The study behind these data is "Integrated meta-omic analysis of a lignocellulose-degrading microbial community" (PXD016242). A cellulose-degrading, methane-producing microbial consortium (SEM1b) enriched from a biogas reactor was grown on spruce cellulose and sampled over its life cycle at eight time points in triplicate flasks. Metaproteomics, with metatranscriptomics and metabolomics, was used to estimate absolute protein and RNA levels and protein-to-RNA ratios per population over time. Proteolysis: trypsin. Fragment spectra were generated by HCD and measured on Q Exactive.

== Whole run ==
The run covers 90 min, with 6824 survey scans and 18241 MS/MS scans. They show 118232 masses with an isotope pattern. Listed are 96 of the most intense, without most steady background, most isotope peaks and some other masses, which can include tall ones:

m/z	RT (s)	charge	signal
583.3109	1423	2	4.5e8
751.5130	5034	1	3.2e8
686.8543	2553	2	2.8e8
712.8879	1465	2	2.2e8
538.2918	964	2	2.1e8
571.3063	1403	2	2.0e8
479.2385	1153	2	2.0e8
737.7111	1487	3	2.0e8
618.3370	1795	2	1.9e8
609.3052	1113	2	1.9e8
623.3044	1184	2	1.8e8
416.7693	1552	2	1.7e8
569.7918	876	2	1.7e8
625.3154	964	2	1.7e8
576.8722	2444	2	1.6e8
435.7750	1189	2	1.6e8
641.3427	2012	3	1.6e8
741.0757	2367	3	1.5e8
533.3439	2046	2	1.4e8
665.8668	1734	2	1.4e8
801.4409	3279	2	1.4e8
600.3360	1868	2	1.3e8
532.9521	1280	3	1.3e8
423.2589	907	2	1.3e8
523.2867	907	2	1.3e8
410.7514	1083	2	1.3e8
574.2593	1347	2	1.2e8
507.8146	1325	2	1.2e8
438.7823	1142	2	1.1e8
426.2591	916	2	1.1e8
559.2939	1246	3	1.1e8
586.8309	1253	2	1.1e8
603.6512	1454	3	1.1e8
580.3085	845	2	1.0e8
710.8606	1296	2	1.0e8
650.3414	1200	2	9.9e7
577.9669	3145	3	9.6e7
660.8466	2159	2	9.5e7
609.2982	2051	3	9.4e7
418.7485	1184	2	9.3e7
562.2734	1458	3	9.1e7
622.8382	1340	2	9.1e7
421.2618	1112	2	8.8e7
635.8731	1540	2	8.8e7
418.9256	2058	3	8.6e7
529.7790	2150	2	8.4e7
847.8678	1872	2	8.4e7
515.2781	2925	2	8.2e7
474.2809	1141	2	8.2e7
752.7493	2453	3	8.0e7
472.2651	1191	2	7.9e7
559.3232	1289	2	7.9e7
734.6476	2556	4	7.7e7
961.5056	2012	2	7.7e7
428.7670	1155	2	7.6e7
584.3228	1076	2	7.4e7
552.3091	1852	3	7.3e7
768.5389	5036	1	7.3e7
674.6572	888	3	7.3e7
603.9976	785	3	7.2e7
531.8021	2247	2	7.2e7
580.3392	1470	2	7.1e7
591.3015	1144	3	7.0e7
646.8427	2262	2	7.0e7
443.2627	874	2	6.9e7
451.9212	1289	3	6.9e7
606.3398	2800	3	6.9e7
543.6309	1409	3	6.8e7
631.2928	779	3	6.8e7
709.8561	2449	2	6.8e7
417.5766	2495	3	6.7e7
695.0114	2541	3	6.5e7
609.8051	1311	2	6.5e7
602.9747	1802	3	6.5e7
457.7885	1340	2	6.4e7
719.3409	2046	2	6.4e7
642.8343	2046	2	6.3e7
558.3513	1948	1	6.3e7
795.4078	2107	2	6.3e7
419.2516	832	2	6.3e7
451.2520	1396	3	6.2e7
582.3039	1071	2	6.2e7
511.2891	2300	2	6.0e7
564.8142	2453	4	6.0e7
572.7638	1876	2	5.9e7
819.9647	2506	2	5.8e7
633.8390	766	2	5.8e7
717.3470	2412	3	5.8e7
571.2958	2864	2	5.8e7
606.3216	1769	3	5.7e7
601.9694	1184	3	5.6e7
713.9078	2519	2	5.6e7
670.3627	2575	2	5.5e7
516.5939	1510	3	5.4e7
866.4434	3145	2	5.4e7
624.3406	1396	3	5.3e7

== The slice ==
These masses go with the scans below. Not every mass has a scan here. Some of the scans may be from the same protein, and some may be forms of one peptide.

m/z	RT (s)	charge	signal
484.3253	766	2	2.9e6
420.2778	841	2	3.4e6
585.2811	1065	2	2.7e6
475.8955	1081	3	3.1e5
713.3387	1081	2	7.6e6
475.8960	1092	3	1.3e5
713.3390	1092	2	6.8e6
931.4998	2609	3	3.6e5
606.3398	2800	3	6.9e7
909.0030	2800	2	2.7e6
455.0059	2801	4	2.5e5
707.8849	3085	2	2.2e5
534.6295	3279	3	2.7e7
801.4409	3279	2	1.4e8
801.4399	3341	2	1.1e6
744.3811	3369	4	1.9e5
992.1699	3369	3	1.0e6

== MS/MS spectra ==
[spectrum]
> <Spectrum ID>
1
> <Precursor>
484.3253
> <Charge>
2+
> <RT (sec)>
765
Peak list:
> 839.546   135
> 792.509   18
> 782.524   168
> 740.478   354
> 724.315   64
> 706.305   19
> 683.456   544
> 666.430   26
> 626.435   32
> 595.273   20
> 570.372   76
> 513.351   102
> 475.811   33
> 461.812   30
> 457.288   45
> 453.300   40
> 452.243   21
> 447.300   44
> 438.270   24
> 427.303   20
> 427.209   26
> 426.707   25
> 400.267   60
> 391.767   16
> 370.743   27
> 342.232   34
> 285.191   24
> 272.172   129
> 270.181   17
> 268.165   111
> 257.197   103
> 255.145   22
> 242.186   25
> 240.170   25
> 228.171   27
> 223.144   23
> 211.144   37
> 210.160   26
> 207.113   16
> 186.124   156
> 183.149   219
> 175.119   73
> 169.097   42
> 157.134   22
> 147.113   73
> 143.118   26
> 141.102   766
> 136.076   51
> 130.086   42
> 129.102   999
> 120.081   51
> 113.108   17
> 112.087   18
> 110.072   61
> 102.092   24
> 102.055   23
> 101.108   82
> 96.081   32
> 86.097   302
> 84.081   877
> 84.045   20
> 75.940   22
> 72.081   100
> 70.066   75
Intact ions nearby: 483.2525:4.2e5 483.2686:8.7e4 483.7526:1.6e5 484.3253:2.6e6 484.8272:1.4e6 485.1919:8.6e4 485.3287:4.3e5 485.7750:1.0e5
Top candidate: K(cam)VGLIKPR [very weak] or KVGLIK(cam)PR [very weak] or (cam)-KVGLIKPR [very weak]
From: Pyruvate flavodoxin/ferredoxin oxidoreductase domain protein (Cthe_2392, A3DI15, Acetivibrio thermocellus), if the peptide is right
Fragment annotation for the first candidate: 70.066 is Imm-P | 72.081 is Imm-V | 84.081 is Imm-K-17 | 86.097 is Imm-L/I | 101.108 is Imm-K | 112.087 is Imm-R-17 | 175.119 is y1 | 255.145 is y2-17 | 257.197 is a2 | 268.165 is b2-17 | 270.181 is int VGL | 272.172 is y2 | 285.191 is b2 | 342.232 is y6^2 | 391.767 is y7^2 | 400.267 is y3 | 438.270 is b4-17 | 475.811 is prec-17^2 | 513.351 is y4 | 626.435 is y5 | 666.430 is y6-17 | 683.456 is y6 | 782.524 is y7

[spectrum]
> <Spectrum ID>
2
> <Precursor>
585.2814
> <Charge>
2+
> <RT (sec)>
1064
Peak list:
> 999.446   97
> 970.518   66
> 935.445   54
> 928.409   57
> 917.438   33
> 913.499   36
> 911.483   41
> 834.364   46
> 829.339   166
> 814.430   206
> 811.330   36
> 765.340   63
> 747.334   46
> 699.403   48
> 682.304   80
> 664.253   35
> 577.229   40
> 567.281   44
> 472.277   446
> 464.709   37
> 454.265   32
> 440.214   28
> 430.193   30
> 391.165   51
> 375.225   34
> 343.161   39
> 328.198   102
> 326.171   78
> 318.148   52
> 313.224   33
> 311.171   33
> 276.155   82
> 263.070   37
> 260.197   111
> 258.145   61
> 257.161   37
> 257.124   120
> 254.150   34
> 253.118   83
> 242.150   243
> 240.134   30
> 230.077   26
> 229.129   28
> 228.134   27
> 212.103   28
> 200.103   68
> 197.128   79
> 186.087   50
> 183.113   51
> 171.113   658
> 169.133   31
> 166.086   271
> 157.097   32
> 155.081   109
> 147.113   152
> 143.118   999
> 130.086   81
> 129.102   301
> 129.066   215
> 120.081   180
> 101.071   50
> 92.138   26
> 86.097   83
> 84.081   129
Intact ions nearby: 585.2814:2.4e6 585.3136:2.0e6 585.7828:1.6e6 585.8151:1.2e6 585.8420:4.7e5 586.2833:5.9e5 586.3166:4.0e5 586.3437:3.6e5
Top candidate: AVAVM(ox)DKADSF [very strong]
From: Pyruvate flavodoxin/ferredoxin oxidoreductase domain protein (Cthe_2392, A3DI15, Acetivibrio thermocellus)
Fragment annotation: 84.081 is Imm-K-17 | 120.081 is Imm-F | 143.118 is a2 | 166.086 is y1 | 171.113 is b2 | 242.150 is b3 | 253.118 is y2 | 263.070 is int M(ox)D | 318.148 is int AVM(ox) | 391.165 is int M(ox)DK | 430.193 is int DKAD | 464.709 is y8^2 | 567.281 is y5 | 682.304 is y6 | 765.340 is y7-64 | 811.330 is y7-18 | 829.339 is y7 | 917.438 is b9 | 928.409 is y8 | 935.445 is y9-64 | 999.446 is y9

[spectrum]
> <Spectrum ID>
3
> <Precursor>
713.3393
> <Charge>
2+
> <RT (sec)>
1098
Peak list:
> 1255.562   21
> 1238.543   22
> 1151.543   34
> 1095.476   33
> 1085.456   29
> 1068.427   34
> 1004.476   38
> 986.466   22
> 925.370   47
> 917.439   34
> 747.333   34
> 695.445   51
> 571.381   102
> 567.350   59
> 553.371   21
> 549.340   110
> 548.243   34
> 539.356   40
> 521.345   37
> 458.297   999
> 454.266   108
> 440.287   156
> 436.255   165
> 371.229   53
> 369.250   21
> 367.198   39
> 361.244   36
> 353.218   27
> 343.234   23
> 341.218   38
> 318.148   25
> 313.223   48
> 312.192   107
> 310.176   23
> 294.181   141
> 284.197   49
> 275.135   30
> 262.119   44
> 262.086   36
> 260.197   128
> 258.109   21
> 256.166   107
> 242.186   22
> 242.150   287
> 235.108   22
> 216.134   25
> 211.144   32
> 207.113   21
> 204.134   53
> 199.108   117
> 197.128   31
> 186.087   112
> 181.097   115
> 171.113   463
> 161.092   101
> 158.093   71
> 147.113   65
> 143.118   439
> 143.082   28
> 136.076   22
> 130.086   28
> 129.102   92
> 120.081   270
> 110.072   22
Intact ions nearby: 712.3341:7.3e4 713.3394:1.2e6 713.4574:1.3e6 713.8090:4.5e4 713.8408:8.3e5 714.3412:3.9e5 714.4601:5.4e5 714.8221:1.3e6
Compared with scan 2, this peptide measures about 256.12 Da heavier. Recurring here: scan 2's b2, b3 and b9. Moved by the same mass: scan 2's y7 to 1085.456 (y10 here), y9 to 1255.562 (y12 here).
Top candidate: AVAVM(ox)DKADSFNAA [very strong]
From: Pyruvate flavodoxin/ferredoxin oxidoreductase domain protein (Cthe_2392, A3DI15, Acetivibrio thermocellus)
Fragment annotation: 120.081 is Imm-F | 143.082 is y2-18 | 143.118 is a2 | 161.092 is y2 | 171.113 is b2 | 242.150 is b3 | 258.109 is y3-17 | 275.135 is y3 | 313.223 is a4 | 318.148 is int AVM(ox) | 341.218 is b4 | 917.439 is b9 | 986.466 is b10-18 | 1004.476 is b10 | 1068.427 is y10-17 | 1085.456 is y10 | 1151.543 is b11 | 1238.543 is y12-17 | 1255.562 is y12

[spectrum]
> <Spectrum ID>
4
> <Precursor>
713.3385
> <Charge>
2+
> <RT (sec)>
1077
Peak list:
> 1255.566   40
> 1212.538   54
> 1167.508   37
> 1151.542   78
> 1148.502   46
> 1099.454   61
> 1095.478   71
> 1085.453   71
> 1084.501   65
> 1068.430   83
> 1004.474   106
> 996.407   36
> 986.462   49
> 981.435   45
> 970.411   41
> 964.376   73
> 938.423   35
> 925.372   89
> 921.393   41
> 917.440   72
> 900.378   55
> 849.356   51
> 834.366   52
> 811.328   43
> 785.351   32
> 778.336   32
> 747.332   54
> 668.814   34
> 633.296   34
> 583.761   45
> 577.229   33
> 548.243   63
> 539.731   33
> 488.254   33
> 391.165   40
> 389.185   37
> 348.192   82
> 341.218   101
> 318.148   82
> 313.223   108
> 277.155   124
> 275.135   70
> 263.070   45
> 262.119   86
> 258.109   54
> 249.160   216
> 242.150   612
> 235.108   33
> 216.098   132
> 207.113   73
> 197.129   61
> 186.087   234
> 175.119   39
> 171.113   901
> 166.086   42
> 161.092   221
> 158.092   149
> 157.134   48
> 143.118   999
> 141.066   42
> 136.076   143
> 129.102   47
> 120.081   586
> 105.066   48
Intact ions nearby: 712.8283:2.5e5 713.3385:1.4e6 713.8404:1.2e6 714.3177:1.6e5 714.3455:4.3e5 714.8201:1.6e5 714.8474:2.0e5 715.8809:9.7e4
Same precursor as scan 3 and at about the same time. Recurring here: scan 3's b4, b9, b10, b11, y2, y3, y10 and y12.
Top candidate: AVAVM(ox)DKADSFNAA [very strong]
From: Pyruvate flavodoxin/ferredoxin oxidoreductase domain protein (Cthe_2392, A3DI15, Acetivibrio thermocellus)
Fragment annotation: 120.081 is Imm-F | 143.118 is a2 | 158.092 is int NA-28 | 161.092 is y2 | 171.113 is b2 | 186.087 is int NA | 207.113 is int SF-28 | 235.108 is int SF | 242.150 is b3 | 258.109 is y3-17 | 262.119 is int FN | 263.070 is int M(ox)D | 275.135 is y3 | 313.223 is a4 | 318.148 is int AVM(ox) | 341.218 is b4 | 391.165 is int M(ox)DK | 488.254 is b5 | 583.761 is y11-18^2 | 633.296 is b12^2 | 668.814 is b13^2 | 917.440 is b9 | 921.393 is y9-17 | 938.423 is y9 | 986.462 is b10-18 | 1004.474 is b10 | 1068.430 is y10-17 | 1085.453 is y10 | 1151.542 is b11 | 1167.508 is y11-17 | 1255.566 is y12

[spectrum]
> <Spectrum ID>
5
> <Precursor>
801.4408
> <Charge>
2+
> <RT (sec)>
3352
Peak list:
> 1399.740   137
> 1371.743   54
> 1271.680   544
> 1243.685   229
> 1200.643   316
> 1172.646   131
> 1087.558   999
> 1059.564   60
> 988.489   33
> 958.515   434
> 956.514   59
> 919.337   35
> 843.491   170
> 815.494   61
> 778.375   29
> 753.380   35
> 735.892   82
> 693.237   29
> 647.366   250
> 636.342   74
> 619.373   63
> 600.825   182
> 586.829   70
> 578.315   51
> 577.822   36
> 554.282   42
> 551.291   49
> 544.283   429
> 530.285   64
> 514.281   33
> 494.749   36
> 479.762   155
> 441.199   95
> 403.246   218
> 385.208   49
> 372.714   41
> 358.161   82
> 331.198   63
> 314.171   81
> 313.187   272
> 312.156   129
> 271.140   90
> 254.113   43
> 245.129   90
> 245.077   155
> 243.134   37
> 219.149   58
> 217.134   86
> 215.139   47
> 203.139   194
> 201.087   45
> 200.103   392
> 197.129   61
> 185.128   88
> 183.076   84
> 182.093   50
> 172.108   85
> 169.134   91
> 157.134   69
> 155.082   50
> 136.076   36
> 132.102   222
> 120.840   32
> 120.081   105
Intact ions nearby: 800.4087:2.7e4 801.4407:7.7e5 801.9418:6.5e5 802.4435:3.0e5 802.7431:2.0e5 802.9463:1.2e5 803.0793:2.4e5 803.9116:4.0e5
Top candidate: VFRPFPVDELAQAL [very strong]
From: Pyruvate flavodoxin/ferredoxin oxidoreductase domain protein (Cthe_2392, A3DI15, Acetivibrio thermocellus)
Fragment annotation: 120.081 is Imm-F | 132.102 is y1 | 169.134 is int PV-28 | 172.108 is int AQ-28 | 185.128 is y2-18 | 197.129 is int PV | 200.103 is int AQ | 203.139 is y2 | 215.139 is int EL-28 | 217.134 is int PF-28 | 219.149 is a2 | 243.134 is int EL | 245.077 is int DE | 245.129 is int PF | 271.140 is int AQA | 312.156 is int PVD | 313.187 is y3-18 | 314.171 is y3-17 | 331.198 is y3 | 358.161 is int DEL | 385.208 is y4-17 | 403.246 is b3 | 441.199 is int PVDE | 479.762 is b8^2 | 544.283 is b9^2 | 554.282 is int PVDEL | 600.825 is b10^2 | 619.373 is a5 | 636.342 is b11^2 | 647.366 is b5 | 735.892 is b13^2 | 815.494 is a7 | 843.491 is b7 | 958.515 is b8 | 1059.564 is a9 | 1087.558 is b9 | 1172.646 is a10 | 1200.643 is b10 | 1243.685 is a11 | 1271.680 is b11 | 1371.743 is a12 | 1399.740 is b12

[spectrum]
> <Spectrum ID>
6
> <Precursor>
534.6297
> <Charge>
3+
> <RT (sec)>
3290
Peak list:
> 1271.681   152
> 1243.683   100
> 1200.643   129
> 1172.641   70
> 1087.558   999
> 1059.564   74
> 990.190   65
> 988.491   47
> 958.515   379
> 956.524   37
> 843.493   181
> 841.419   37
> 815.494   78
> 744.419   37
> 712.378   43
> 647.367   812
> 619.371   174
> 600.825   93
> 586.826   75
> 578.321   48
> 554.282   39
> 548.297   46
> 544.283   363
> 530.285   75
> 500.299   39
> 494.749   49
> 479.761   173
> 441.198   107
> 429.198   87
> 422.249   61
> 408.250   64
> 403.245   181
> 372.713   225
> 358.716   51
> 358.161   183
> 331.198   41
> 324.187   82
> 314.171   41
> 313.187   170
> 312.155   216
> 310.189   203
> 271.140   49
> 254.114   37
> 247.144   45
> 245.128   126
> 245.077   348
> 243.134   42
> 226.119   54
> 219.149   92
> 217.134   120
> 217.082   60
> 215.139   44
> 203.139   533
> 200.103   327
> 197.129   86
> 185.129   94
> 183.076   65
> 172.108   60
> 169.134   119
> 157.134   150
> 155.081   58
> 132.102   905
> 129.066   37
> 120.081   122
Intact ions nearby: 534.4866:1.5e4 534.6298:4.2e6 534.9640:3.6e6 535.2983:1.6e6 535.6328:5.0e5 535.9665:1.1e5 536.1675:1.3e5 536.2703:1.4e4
The same neutral mass as scan 5, in a different charge state. The peaks in common include scan 5's b9, b9^2, b10, b10^2, b11, y1, y2 and y3.
Top candidate: VFRPFPVDELAQAL [very strong]
From: Pyruvate flavodoxin/ferredoxin oxidoreductase domain protein (Cthe_2392, A3DI15, Acetivibrio thermocellus)
Fragment annotation: 120.081 is Imm-F | 132.102 is y1 | 169.134 is int PV-28 | 172.108 is int AQ-28 | 185.129 is y2-18 | 197.129 is int PV | 200.103 is int AQ | 203.139 is y2 | 215.139 is int EL-28 | 217.082 is int DE-28 | 217.134 is int PF-28 | 219.149 is a2 | 243.134 is int EL | 245.077 is int DE | 245.128 is int PF | 247.144 is b2 | 271.140 is int AQA | 312.155 is int PVD | 313.187 is y3-18 | 314.171 is y3-17 | 324.187 is b5^2 | 331.198 is y3 | 358.161 is int DEL | 372.713 is b6^2 | 403.245 is b3 | 422.249 is b7^2 | 429.198 is int DELA | 441.198 is int PVDE | 479.761 is b8^2 | 500.299 is b4 | 544.283 is b9^2 | 548.297 is int FRPF | 554.282 is int PVDEL | 600.825 is b10^2 | 619.371 is a5 | 647.367 is b5 | 744.419 is b6 | 815.494 is a7 | 843.493 is b7 | 958.515 is b8 | 1059.564 is a9 | 1087.558 is b9 | 1172.641 is a10 | 1200.643 is b10 | 1243.683 is a11 | 1271.681 is b11

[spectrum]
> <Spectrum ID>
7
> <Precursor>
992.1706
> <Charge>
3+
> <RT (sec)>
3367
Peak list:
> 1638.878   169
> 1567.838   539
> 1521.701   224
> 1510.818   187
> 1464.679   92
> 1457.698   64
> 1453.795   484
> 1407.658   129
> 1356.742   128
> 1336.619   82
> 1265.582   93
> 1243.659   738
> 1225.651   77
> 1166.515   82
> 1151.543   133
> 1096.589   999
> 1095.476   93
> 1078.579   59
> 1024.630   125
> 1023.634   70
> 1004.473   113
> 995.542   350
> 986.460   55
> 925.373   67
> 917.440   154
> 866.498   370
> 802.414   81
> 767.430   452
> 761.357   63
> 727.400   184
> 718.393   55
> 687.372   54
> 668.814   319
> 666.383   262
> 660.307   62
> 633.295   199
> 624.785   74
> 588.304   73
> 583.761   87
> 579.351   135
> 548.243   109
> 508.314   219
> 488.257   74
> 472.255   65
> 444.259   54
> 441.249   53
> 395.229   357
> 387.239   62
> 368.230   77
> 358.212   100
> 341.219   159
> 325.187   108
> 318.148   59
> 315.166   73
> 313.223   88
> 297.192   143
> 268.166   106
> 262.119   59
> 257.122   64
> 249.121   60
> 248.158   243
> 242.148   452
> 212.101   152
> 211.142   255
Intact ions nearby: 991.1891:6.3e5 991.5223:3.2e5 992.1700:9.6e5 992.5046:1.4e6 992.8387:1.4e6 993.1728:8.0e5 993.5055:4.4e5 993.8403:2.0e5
Against scan 3, the neutral mass is about 1548.83 Da heavier. The peaks in common include that scan's b3, b4, b9, b10 and b11.
Top candidate: AVAVM(ox)DKADSFNAAGGPLFTEVTSALFTK [very strong]
From: Pyruvate flavodoxin/ferredoxin oxidoreductase domain protein (Cthe_2392, A3DI15, Acetivibrio thermocellus)
Fragment annotation: 211.142 is int PL | 212.101 is int GGP | 242.148 is b3 | 248.158 is y2 | 257.122 is int NAA | 262.119 is int FN | 268.166 is int GPL | 313.223 is a4 | 315.166 is int DKA | 318.148 is int AVM(ox) | 325.187 is int GGPL | 341.219 is b4 | 358.212 is int PLF | 395.229 is y3 | 488.257 is b5 | 508.314 is y4 | 579.351 is y5 | 588.304 is int PLFTE | 624.785 is b12-17^2 | 633.295 is b12^2 | 660.307 is b13-17^2 | 666.383 is y6 | 668.814 is b13^2 | 687.372 is int PLFTEV | 718.393 is y13-18^2 | 727.400 is y13^2 | 761.357 is b16^2 | 767.430 is y7 | 802.414 is b8 | 866.498 is y8 | 917.440 is b9 | 986.460 is b10-18 | 995.542 is y9 | 1004.473 is b10 | 1078.579 is y10-18 | 1096.589 is y10 | 1151.543 is b11 | 1225.651 is y11-18 | 1243.659 is y11 | 1265.582 is b12 | 1336.619 is b13 | 1356.742 is y12 | 1407.658 is b14 | 1453.795 is y13 | 1457.698 is b16-64 | 1464.679 is b15 | 1510.818 is y14 | 1521.701 is b16 | 1567.838 is y15 | 1638.878 is y16

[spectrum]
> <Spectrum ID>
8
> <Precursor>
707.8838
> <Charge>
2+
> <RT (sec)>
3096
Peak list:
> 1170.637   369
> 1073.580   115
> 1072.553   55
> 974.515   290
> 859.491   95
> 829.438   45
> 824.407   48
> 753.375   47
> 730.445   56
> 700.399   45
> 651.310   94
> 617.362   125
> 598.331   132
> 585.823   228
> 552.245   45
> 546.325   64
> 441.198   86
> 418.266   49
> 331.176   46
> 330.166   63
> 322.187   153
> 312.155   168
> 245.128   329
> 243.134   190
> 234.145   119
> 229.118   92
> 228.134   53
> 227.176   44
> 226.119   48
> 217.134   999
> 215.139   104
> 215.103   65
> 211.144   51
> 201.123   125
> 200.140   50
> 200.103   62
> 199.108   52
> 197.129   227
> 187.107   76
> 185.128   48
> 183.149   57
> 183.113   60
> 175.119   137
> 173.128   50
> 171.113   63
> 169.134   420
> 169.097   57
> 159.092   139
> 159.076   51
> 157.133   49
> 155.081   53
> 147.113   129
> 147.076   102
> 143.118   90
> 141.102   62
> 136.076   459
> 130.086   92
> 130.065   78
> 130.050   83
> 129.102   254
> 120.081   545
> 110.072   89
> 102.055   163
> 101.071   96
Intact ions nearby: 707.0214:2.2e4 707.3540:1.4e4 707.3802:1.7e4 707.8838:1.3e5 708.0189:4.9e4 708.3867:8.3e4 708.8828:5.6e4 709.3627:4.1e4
Top candidate: PFPVDELAQALSK [very strong]
From: Pyruvate flavodoxin/ferredoxin oxidoreductase domain protein (Cthe_2392, A3DI15, Acetivibrio thermocellus)
Fragment annotation: 101.071 is Imm-Q | 102.055 is Imm-E | 120.081 is Imm-F | 129.102 is y1-18 | 130.086 is y1-17 | 147.113 is y1 | 157.133 is int LA-28 | 169.134 is int PV-28 | 173.128 is int LS-28 | 183.113 is int LS-18 | 185.128 is int LA | 187.107 is int VD-28 | 197.129 is int PV | 200.103 is int AQ | 201.123 is int LS | 215.103 is int VD | 215.139 is int EL-28 | 217.134 is a2 | 234.145 is y2 | 243.134 is int EL | 245.128 is b2 | 312.155 is int PVD | 418.266 is y4 | 441.198 is int PVDE | 546.325 is y5 | 585.823 is y11^2 | 617.362 is y6 | 730.445 is y7 | 859.491 is y8 | 974.515 is y9 | 1073.580 is y10 | 1170.637 is y11

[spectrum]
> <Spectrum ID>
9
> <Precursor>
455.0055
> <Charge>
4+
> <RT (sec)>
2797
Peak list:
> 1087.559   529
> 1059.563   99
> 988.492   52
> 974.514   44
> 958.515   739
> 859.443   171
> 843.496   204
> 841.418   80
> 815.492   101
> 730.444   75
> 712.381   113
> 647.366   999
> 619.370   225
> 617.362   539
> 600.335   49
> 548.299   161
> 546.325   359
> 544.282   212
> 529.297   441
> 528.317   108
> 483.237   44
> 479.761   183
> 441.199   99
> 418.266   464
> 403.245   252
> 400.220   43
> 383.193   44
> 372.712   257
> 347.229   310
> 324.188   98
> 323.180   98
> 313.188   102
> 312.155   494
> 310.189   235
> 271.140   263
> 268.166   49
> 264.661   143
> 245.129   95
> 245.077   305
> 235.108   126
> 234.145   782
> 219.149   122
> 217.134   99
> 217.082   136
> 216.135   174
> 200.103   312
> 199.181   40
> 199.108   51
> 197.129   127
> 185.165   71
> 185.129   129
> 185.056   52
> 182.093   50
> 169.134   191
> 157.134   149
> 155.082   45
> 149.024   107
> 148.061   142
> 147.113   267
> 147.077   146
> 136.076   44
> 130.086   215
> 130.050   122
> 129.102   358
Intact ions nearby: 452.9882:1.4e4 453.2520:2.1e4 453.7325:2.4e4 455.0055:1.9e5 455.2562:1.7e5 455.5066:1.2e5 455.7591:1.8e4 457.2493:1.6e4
Relative to scan 6, the neutral mass is about 215.13 Da heavier. Recurring here: scan 6's b3, b5, b5^2, b6^2, b8, b8^2, b9 and b9^2. Shifted by that mass: scan 6's y1 to 347.229 (y3 here), y2 to 418.266 (y4 here), y3 to 546.325 (y5 here).
Top candidate: VFRPFPVDELAQALSK [very strong]
From: Pyruvate flavodoxin/ferredoxin oxidoreductase domain protein (Cthe_2392, A3DI15, Acetivibrio thermocellus)
Fragment annotation: 129.102 is y1-18 | 130.086 is y1-17 | 147.113 is y1 | 157.134 is int LA-28 | 169.134 is int PV-28 | 185.129 is int LA | 197.129 is int PV | 200.103 is int AQ | 216.135 is y2-18 | 217.082 is int DE-28 | 217.134 is int PF-28 | 219.149 is a2 | 234.145 is y2 | 245.077 is int DE | 245.129 is int PF | 264.661 is y5-18^2 | 271.140 is int AQA | 312.155 is int PVD | 313.188 is int LAQ | 324.188 is b5^2 | 347.229 is y3 | 372.712 is b6^2 | 400.220 is int QALS | 403.245 is b3 | 418.266 is y4 | 441.199 is int PVDE | 479.761 is b8^2 | 528.317 is y5-18 | 529.297 is y5-17 | 544.282 is b9^2 | 546.325 is y5 | 548.299 is int FRPF | 600.335 is y6-17 | 617.362 is y6 | 619.370 is a5 | 647.366 is b5 | 730.444 is y7 | 958.515 is b8 | 974.514 is y9 | 1059.563 is a9 | 1087.559 is b9

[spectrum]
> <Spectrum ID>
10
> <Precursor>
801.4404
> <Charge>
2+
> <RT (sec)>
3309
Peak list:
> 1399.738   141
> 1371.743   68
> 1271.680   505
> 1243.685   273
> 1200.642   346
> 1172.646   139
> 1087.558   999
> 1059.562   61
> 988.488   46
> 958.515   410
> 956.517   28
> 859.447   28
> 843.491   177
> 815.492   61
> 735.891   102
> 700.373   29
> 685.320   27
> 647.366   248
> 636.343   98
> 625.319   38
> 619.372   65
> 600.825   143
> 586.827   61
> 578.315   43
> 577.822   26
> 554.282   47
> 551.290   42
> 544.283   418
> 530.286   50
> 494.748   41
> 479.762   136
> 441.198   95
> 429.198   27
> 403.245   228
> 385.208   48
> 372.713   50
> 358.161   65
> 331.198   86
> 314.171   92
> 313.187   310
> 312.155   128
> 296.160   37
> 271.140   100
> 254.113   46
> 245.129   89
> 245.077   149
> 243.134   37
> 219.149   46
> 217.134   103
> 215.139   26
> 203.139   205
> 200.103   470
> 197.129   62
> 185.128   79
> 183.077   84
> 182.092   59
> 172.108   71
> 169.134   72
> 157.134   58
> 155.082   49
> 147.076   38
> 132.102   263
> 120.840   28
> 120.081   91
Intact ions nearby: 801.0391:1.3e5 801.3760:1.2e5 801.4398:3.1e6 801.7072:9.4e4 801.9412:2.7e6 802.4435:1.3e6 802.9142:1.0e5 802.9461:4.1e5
Same precursor as scan 5. Recurring here: that scan's b10^2, b11, b11^2, b12, b13^2, y1, y2 and y3.
Top candidate: VFRPFPVDELAQAL [very strong]
From: Pyruvate flavodoxin/ferredoxin oxidoreductase domain protein (Cthe_2392, A3DI15, Acetivibrio thermocellus)
Fragment annotation: 120.081 is Imm-F | 132.102 is y1 | 169.134 is int PV-28 | 172.108 is int AQ-28 | 185.128 is y2-18 | 197.129 is int PV | 200.103 is int AQ | 203.139 is y2 | 215.139 is int EL-28 | 217.134 is int PF-28 | 219.149 is a2 | 243.134 is int EL | 245.077 is int DE | 245.129 is int PF | 271.140 is int AQA | 312.155 is int PVD | 313.187 is y3-18 | 314.171 is y3-17 | 331.198 is y3 | 358.161 is int DEL | 385.208 is y4-17 | 403.245 is b3 | 429.198 is int DELA | 441.198 is int PVDE | 479.762 is b8^2 | 544.283 is b9^2 | 554.282 is int PVDEL | 600.825 is b10^2 | 619.372 is a5 | 625.319 is int PVDELA | 636.343 is b11^2 | 647.366 is b5 | 685.320 is int PFPVDE | 700.373 is b12^2 | 735.891 is b13^2 | 815.492 is a7 | 843.491 is b7 | 958.515 is b8 | 1059.562 is a9 | 1087.558 is b9 | 1172.646 is a10 | 1200.642 is b10 | 1243.685 is a11 | 1271.680 is b11 | 1371.743 is a12 | 1399.738 is b12

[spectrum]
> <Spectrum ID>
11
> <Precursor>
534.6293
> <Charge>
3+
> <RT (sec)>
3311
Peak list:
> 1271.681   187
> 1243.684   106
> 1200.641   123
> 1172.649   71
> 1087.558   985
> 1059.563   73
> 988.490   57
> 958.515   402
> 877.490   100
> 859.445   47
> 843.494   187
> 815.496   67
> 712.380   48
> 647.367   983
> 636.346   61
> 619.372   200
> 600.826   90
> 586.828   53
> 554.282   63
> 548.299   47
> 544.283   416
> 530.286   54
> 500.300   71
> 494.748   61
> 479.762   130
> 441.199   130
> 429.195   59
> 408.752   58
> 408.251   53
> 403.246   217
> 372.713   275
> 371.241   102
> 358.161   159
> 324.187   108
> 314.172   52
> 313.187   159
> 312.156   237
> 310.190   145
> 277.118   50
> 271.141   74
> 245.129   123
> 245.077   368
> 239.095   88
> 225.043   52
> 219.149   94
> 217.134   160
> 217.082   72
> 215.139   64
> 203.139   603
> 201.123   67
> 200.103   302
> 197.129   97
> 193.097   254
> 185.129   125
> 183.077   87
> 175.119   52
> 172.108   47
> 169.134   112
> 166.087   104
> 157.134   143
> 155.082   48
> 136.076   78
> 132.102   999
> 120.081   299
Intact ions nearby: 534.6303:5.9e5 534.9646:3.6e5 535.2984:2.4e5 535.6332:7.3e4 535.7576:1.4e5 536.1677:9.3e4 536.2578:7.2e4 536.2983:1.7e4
The same neutral mass as scan 10, at another charge and at about the same time. Recurring here: that scan's b9, b9^2, b10, b10^2, b11, b11^2, y1 and y2.
Top candidate: VFRPFPVDELAQAL [very strong]
From: Pyruvate flavodoxin/ferredoxin oxidoreductase domain protein (Cthe_2392, A3DI15, Acetivibrio thermocellus)
Fragment annotation: 120.081 is Imm-F | 132.102 is y1 | 169.134 is int PV-28 | 172.108 is int AQ-28 | 185.129 is y2-18 | 197.129 is int PV | 200.103 is int AQ | 203.139 is y2 | 217.082 is int DE-28 | 217.134 is int PF-28 | 219.149 is a2 | 245.077 is int DE | 245.129 is int PF | 271.141 is int AQA | 312.156 is int PVD | 313.187 is y3-18 | 314.172 is y3-17 | 324.187 is b5^2 | 358.161 is int DEL | 372.713 is b6^2 | 403.246 is b3 | 441.199 is int PVDE | 479.762 is b8^2 | 500.300 is b4 | 544.283 is b9^2 | 548.299 is int FRPF | 554.282 is int PVDEL | 600.826 is b10^2 | 619.372 is a5 | 636.346 is b11^2 | 647.367 is b5 | 815.496 is a7 | 843.494 is b7 | 958.515 is b8 | 1059.563 is a9 | 1087.558 is b9 | 1172.649 is a10 | 1200.641 is b10 | 1243.684 is a11 | 1271.681 is b11

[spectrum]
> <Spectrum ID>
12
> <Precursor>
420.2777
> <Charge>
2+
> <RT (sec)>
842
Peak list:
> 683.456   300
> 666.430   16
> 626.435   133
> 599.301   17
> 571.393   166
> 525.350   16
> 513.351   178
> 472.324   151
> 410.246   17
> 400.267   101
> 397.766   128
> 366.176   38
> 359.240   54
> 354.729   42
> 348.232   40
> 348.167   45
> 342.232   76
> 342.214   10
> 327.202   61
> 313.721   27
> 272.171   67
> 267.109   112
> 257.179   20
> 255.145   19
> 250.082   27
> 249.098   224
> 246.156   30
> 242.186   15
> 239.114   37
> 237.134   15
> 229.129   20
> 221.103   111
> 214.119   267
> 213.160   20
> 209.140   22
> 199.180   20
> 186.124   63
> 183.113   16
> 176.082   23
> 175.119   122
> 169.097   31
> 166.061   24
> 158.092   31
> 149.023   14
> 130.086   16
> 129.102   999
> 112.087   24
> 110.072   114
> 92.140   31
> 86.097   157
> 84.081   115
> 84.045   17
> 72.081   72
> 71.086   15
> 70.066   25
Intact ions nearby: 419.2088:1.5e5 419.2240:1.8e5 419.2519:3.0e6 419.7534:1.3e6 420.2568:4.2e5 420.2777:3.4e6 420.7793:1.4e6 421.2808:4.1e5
Top candidate: (cam)-VGLIKPR [strong]
From: Pyruvate flavodoxin/ferredoxin oxidoreductase domain protein (Cthe_2392, A3DI15, Acetivibrio thermocellus)
Fragment annotation: 70.066 is Imm-P | 72.081 is Imm-V | 84.081 is Imm-K-17 | 86.097 is Imm-L/I | 112.087 is Imm-R-17 | 129.102 is a1 | 158.092 is y1-17 | 175.119 is y1 | 186.124 is a2 | 214.119 is b2 | 242.186 is int IK | 255.145 is y2-17 | 257.179 is y4^2 | 272.171 is y2 | 313.721 is y5^2 | 327.202 is b3 | 342.232 is y6^2 | 400.267 is y3 | 513.351 is y4 | 626.435 is y5 | 666.430 is y6-17 | 683.456 is y6

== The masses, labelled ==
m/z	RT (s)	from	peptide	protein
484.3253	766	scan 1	K(cam)VGLIKPR (only a guess)	Pyruvate flavodoxin/ferredoxin oxidoreductase domain protein (A3DI15), if the peptide is right
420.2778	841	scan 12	(cam)-VGLIKPR	Pyruvate flavodoxin/ferredoxin oxidoreductase domain protein (A3DI15)
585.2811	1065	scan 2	AVAVM(ox)DKADSF	Pyruvate flavodoxin/ferredoxin oxidoreductase domain protein (A3DI15)
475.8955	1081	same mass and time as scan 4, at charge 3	AVAVM(ox)DKADSFNAA	Pyruvate flavodoxin/ferredoxin oxidoreductase domain protein (A3DI15)
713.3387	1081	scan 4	AVAVM(ox)DKADSFNAA	Pyruvate flavodoxin/ferredoxin oxidoreductase domain protein (A3DI15)
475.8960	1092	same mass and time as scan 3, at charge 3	AVAVM(ox)DKADSFNAA	Pyruvate flavodoxin/ferredoxin oxidoreductase domain protein (A3DI15)
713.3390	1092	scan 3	AVAVM(ox)DKADSFNAA	Pyruvate flavodoxin/ferredoxin oxidoreductase domain protein (A3DI15)
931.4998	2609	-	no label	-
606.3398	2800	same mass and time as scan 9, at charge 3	VFRPFPVDELAQALSK	Pyruvate flavodoxin/ferredoxin oxidoreductase domain protein (A3DI15)
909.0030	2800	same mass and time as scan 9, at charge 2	VFRPFPVDELAQALSK	Pyruvate flavodoxin/ferredoxin oxidoreductase domain protein (A3DI15)
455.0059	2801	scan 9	VFRPFPVDELAQALSK	Pyruvate flavodoxin/ferredoxin oxidoreductase domain protein (A3DI15)
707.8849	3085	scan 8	PFPVDELAQALSK	Pyruvate flavodoxin/ferredoxin oxidoreductase domain protein (A3DI15)
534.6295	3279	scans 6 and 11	VFRPFPVDELAQAL	Pyruvate flavodoxin/ferredoxin oxidoreductase domain protein (A3DI15)
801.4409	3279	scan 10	VFRPFPVDELAQAL	Pyruvate flavodoxin/ferredoxin oxidoreductase domain protein (A3DI15)
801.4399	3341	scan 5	VFRPFPVDELAQAL	Pyruvate flavodoxin/ferredoxin oxidoreductase domain protein (A3DI15)
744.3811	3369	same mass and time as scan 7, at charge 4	AVAVM(ox)DKADSFNAAGGPLFTEVTSALFTK	Pyruvate flavodoxin/ferredoxin oxidoreductase domain protein (A3DI15)
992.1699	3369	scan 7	AVAVM(ox)DKADSFNAAGGPLFTEVTSALFTK	Pyruvate flavodoxin/ferredoxin oxidoreductase domain protein (A3DI15)

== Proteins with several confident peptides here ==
- Scans 2, 3, 4, 5, 6, 7, 8, 9, 10, 11 and 12: 7 peptides of Pyruvate flavodoxin/ferredoxin oxidoreductase domain protein (Cthe_2392, A3DI15, Acetivibrio thermocellus). These scans cover residues 290-312 and 315-343 of its 394 residues. Scan 1 may belong here too.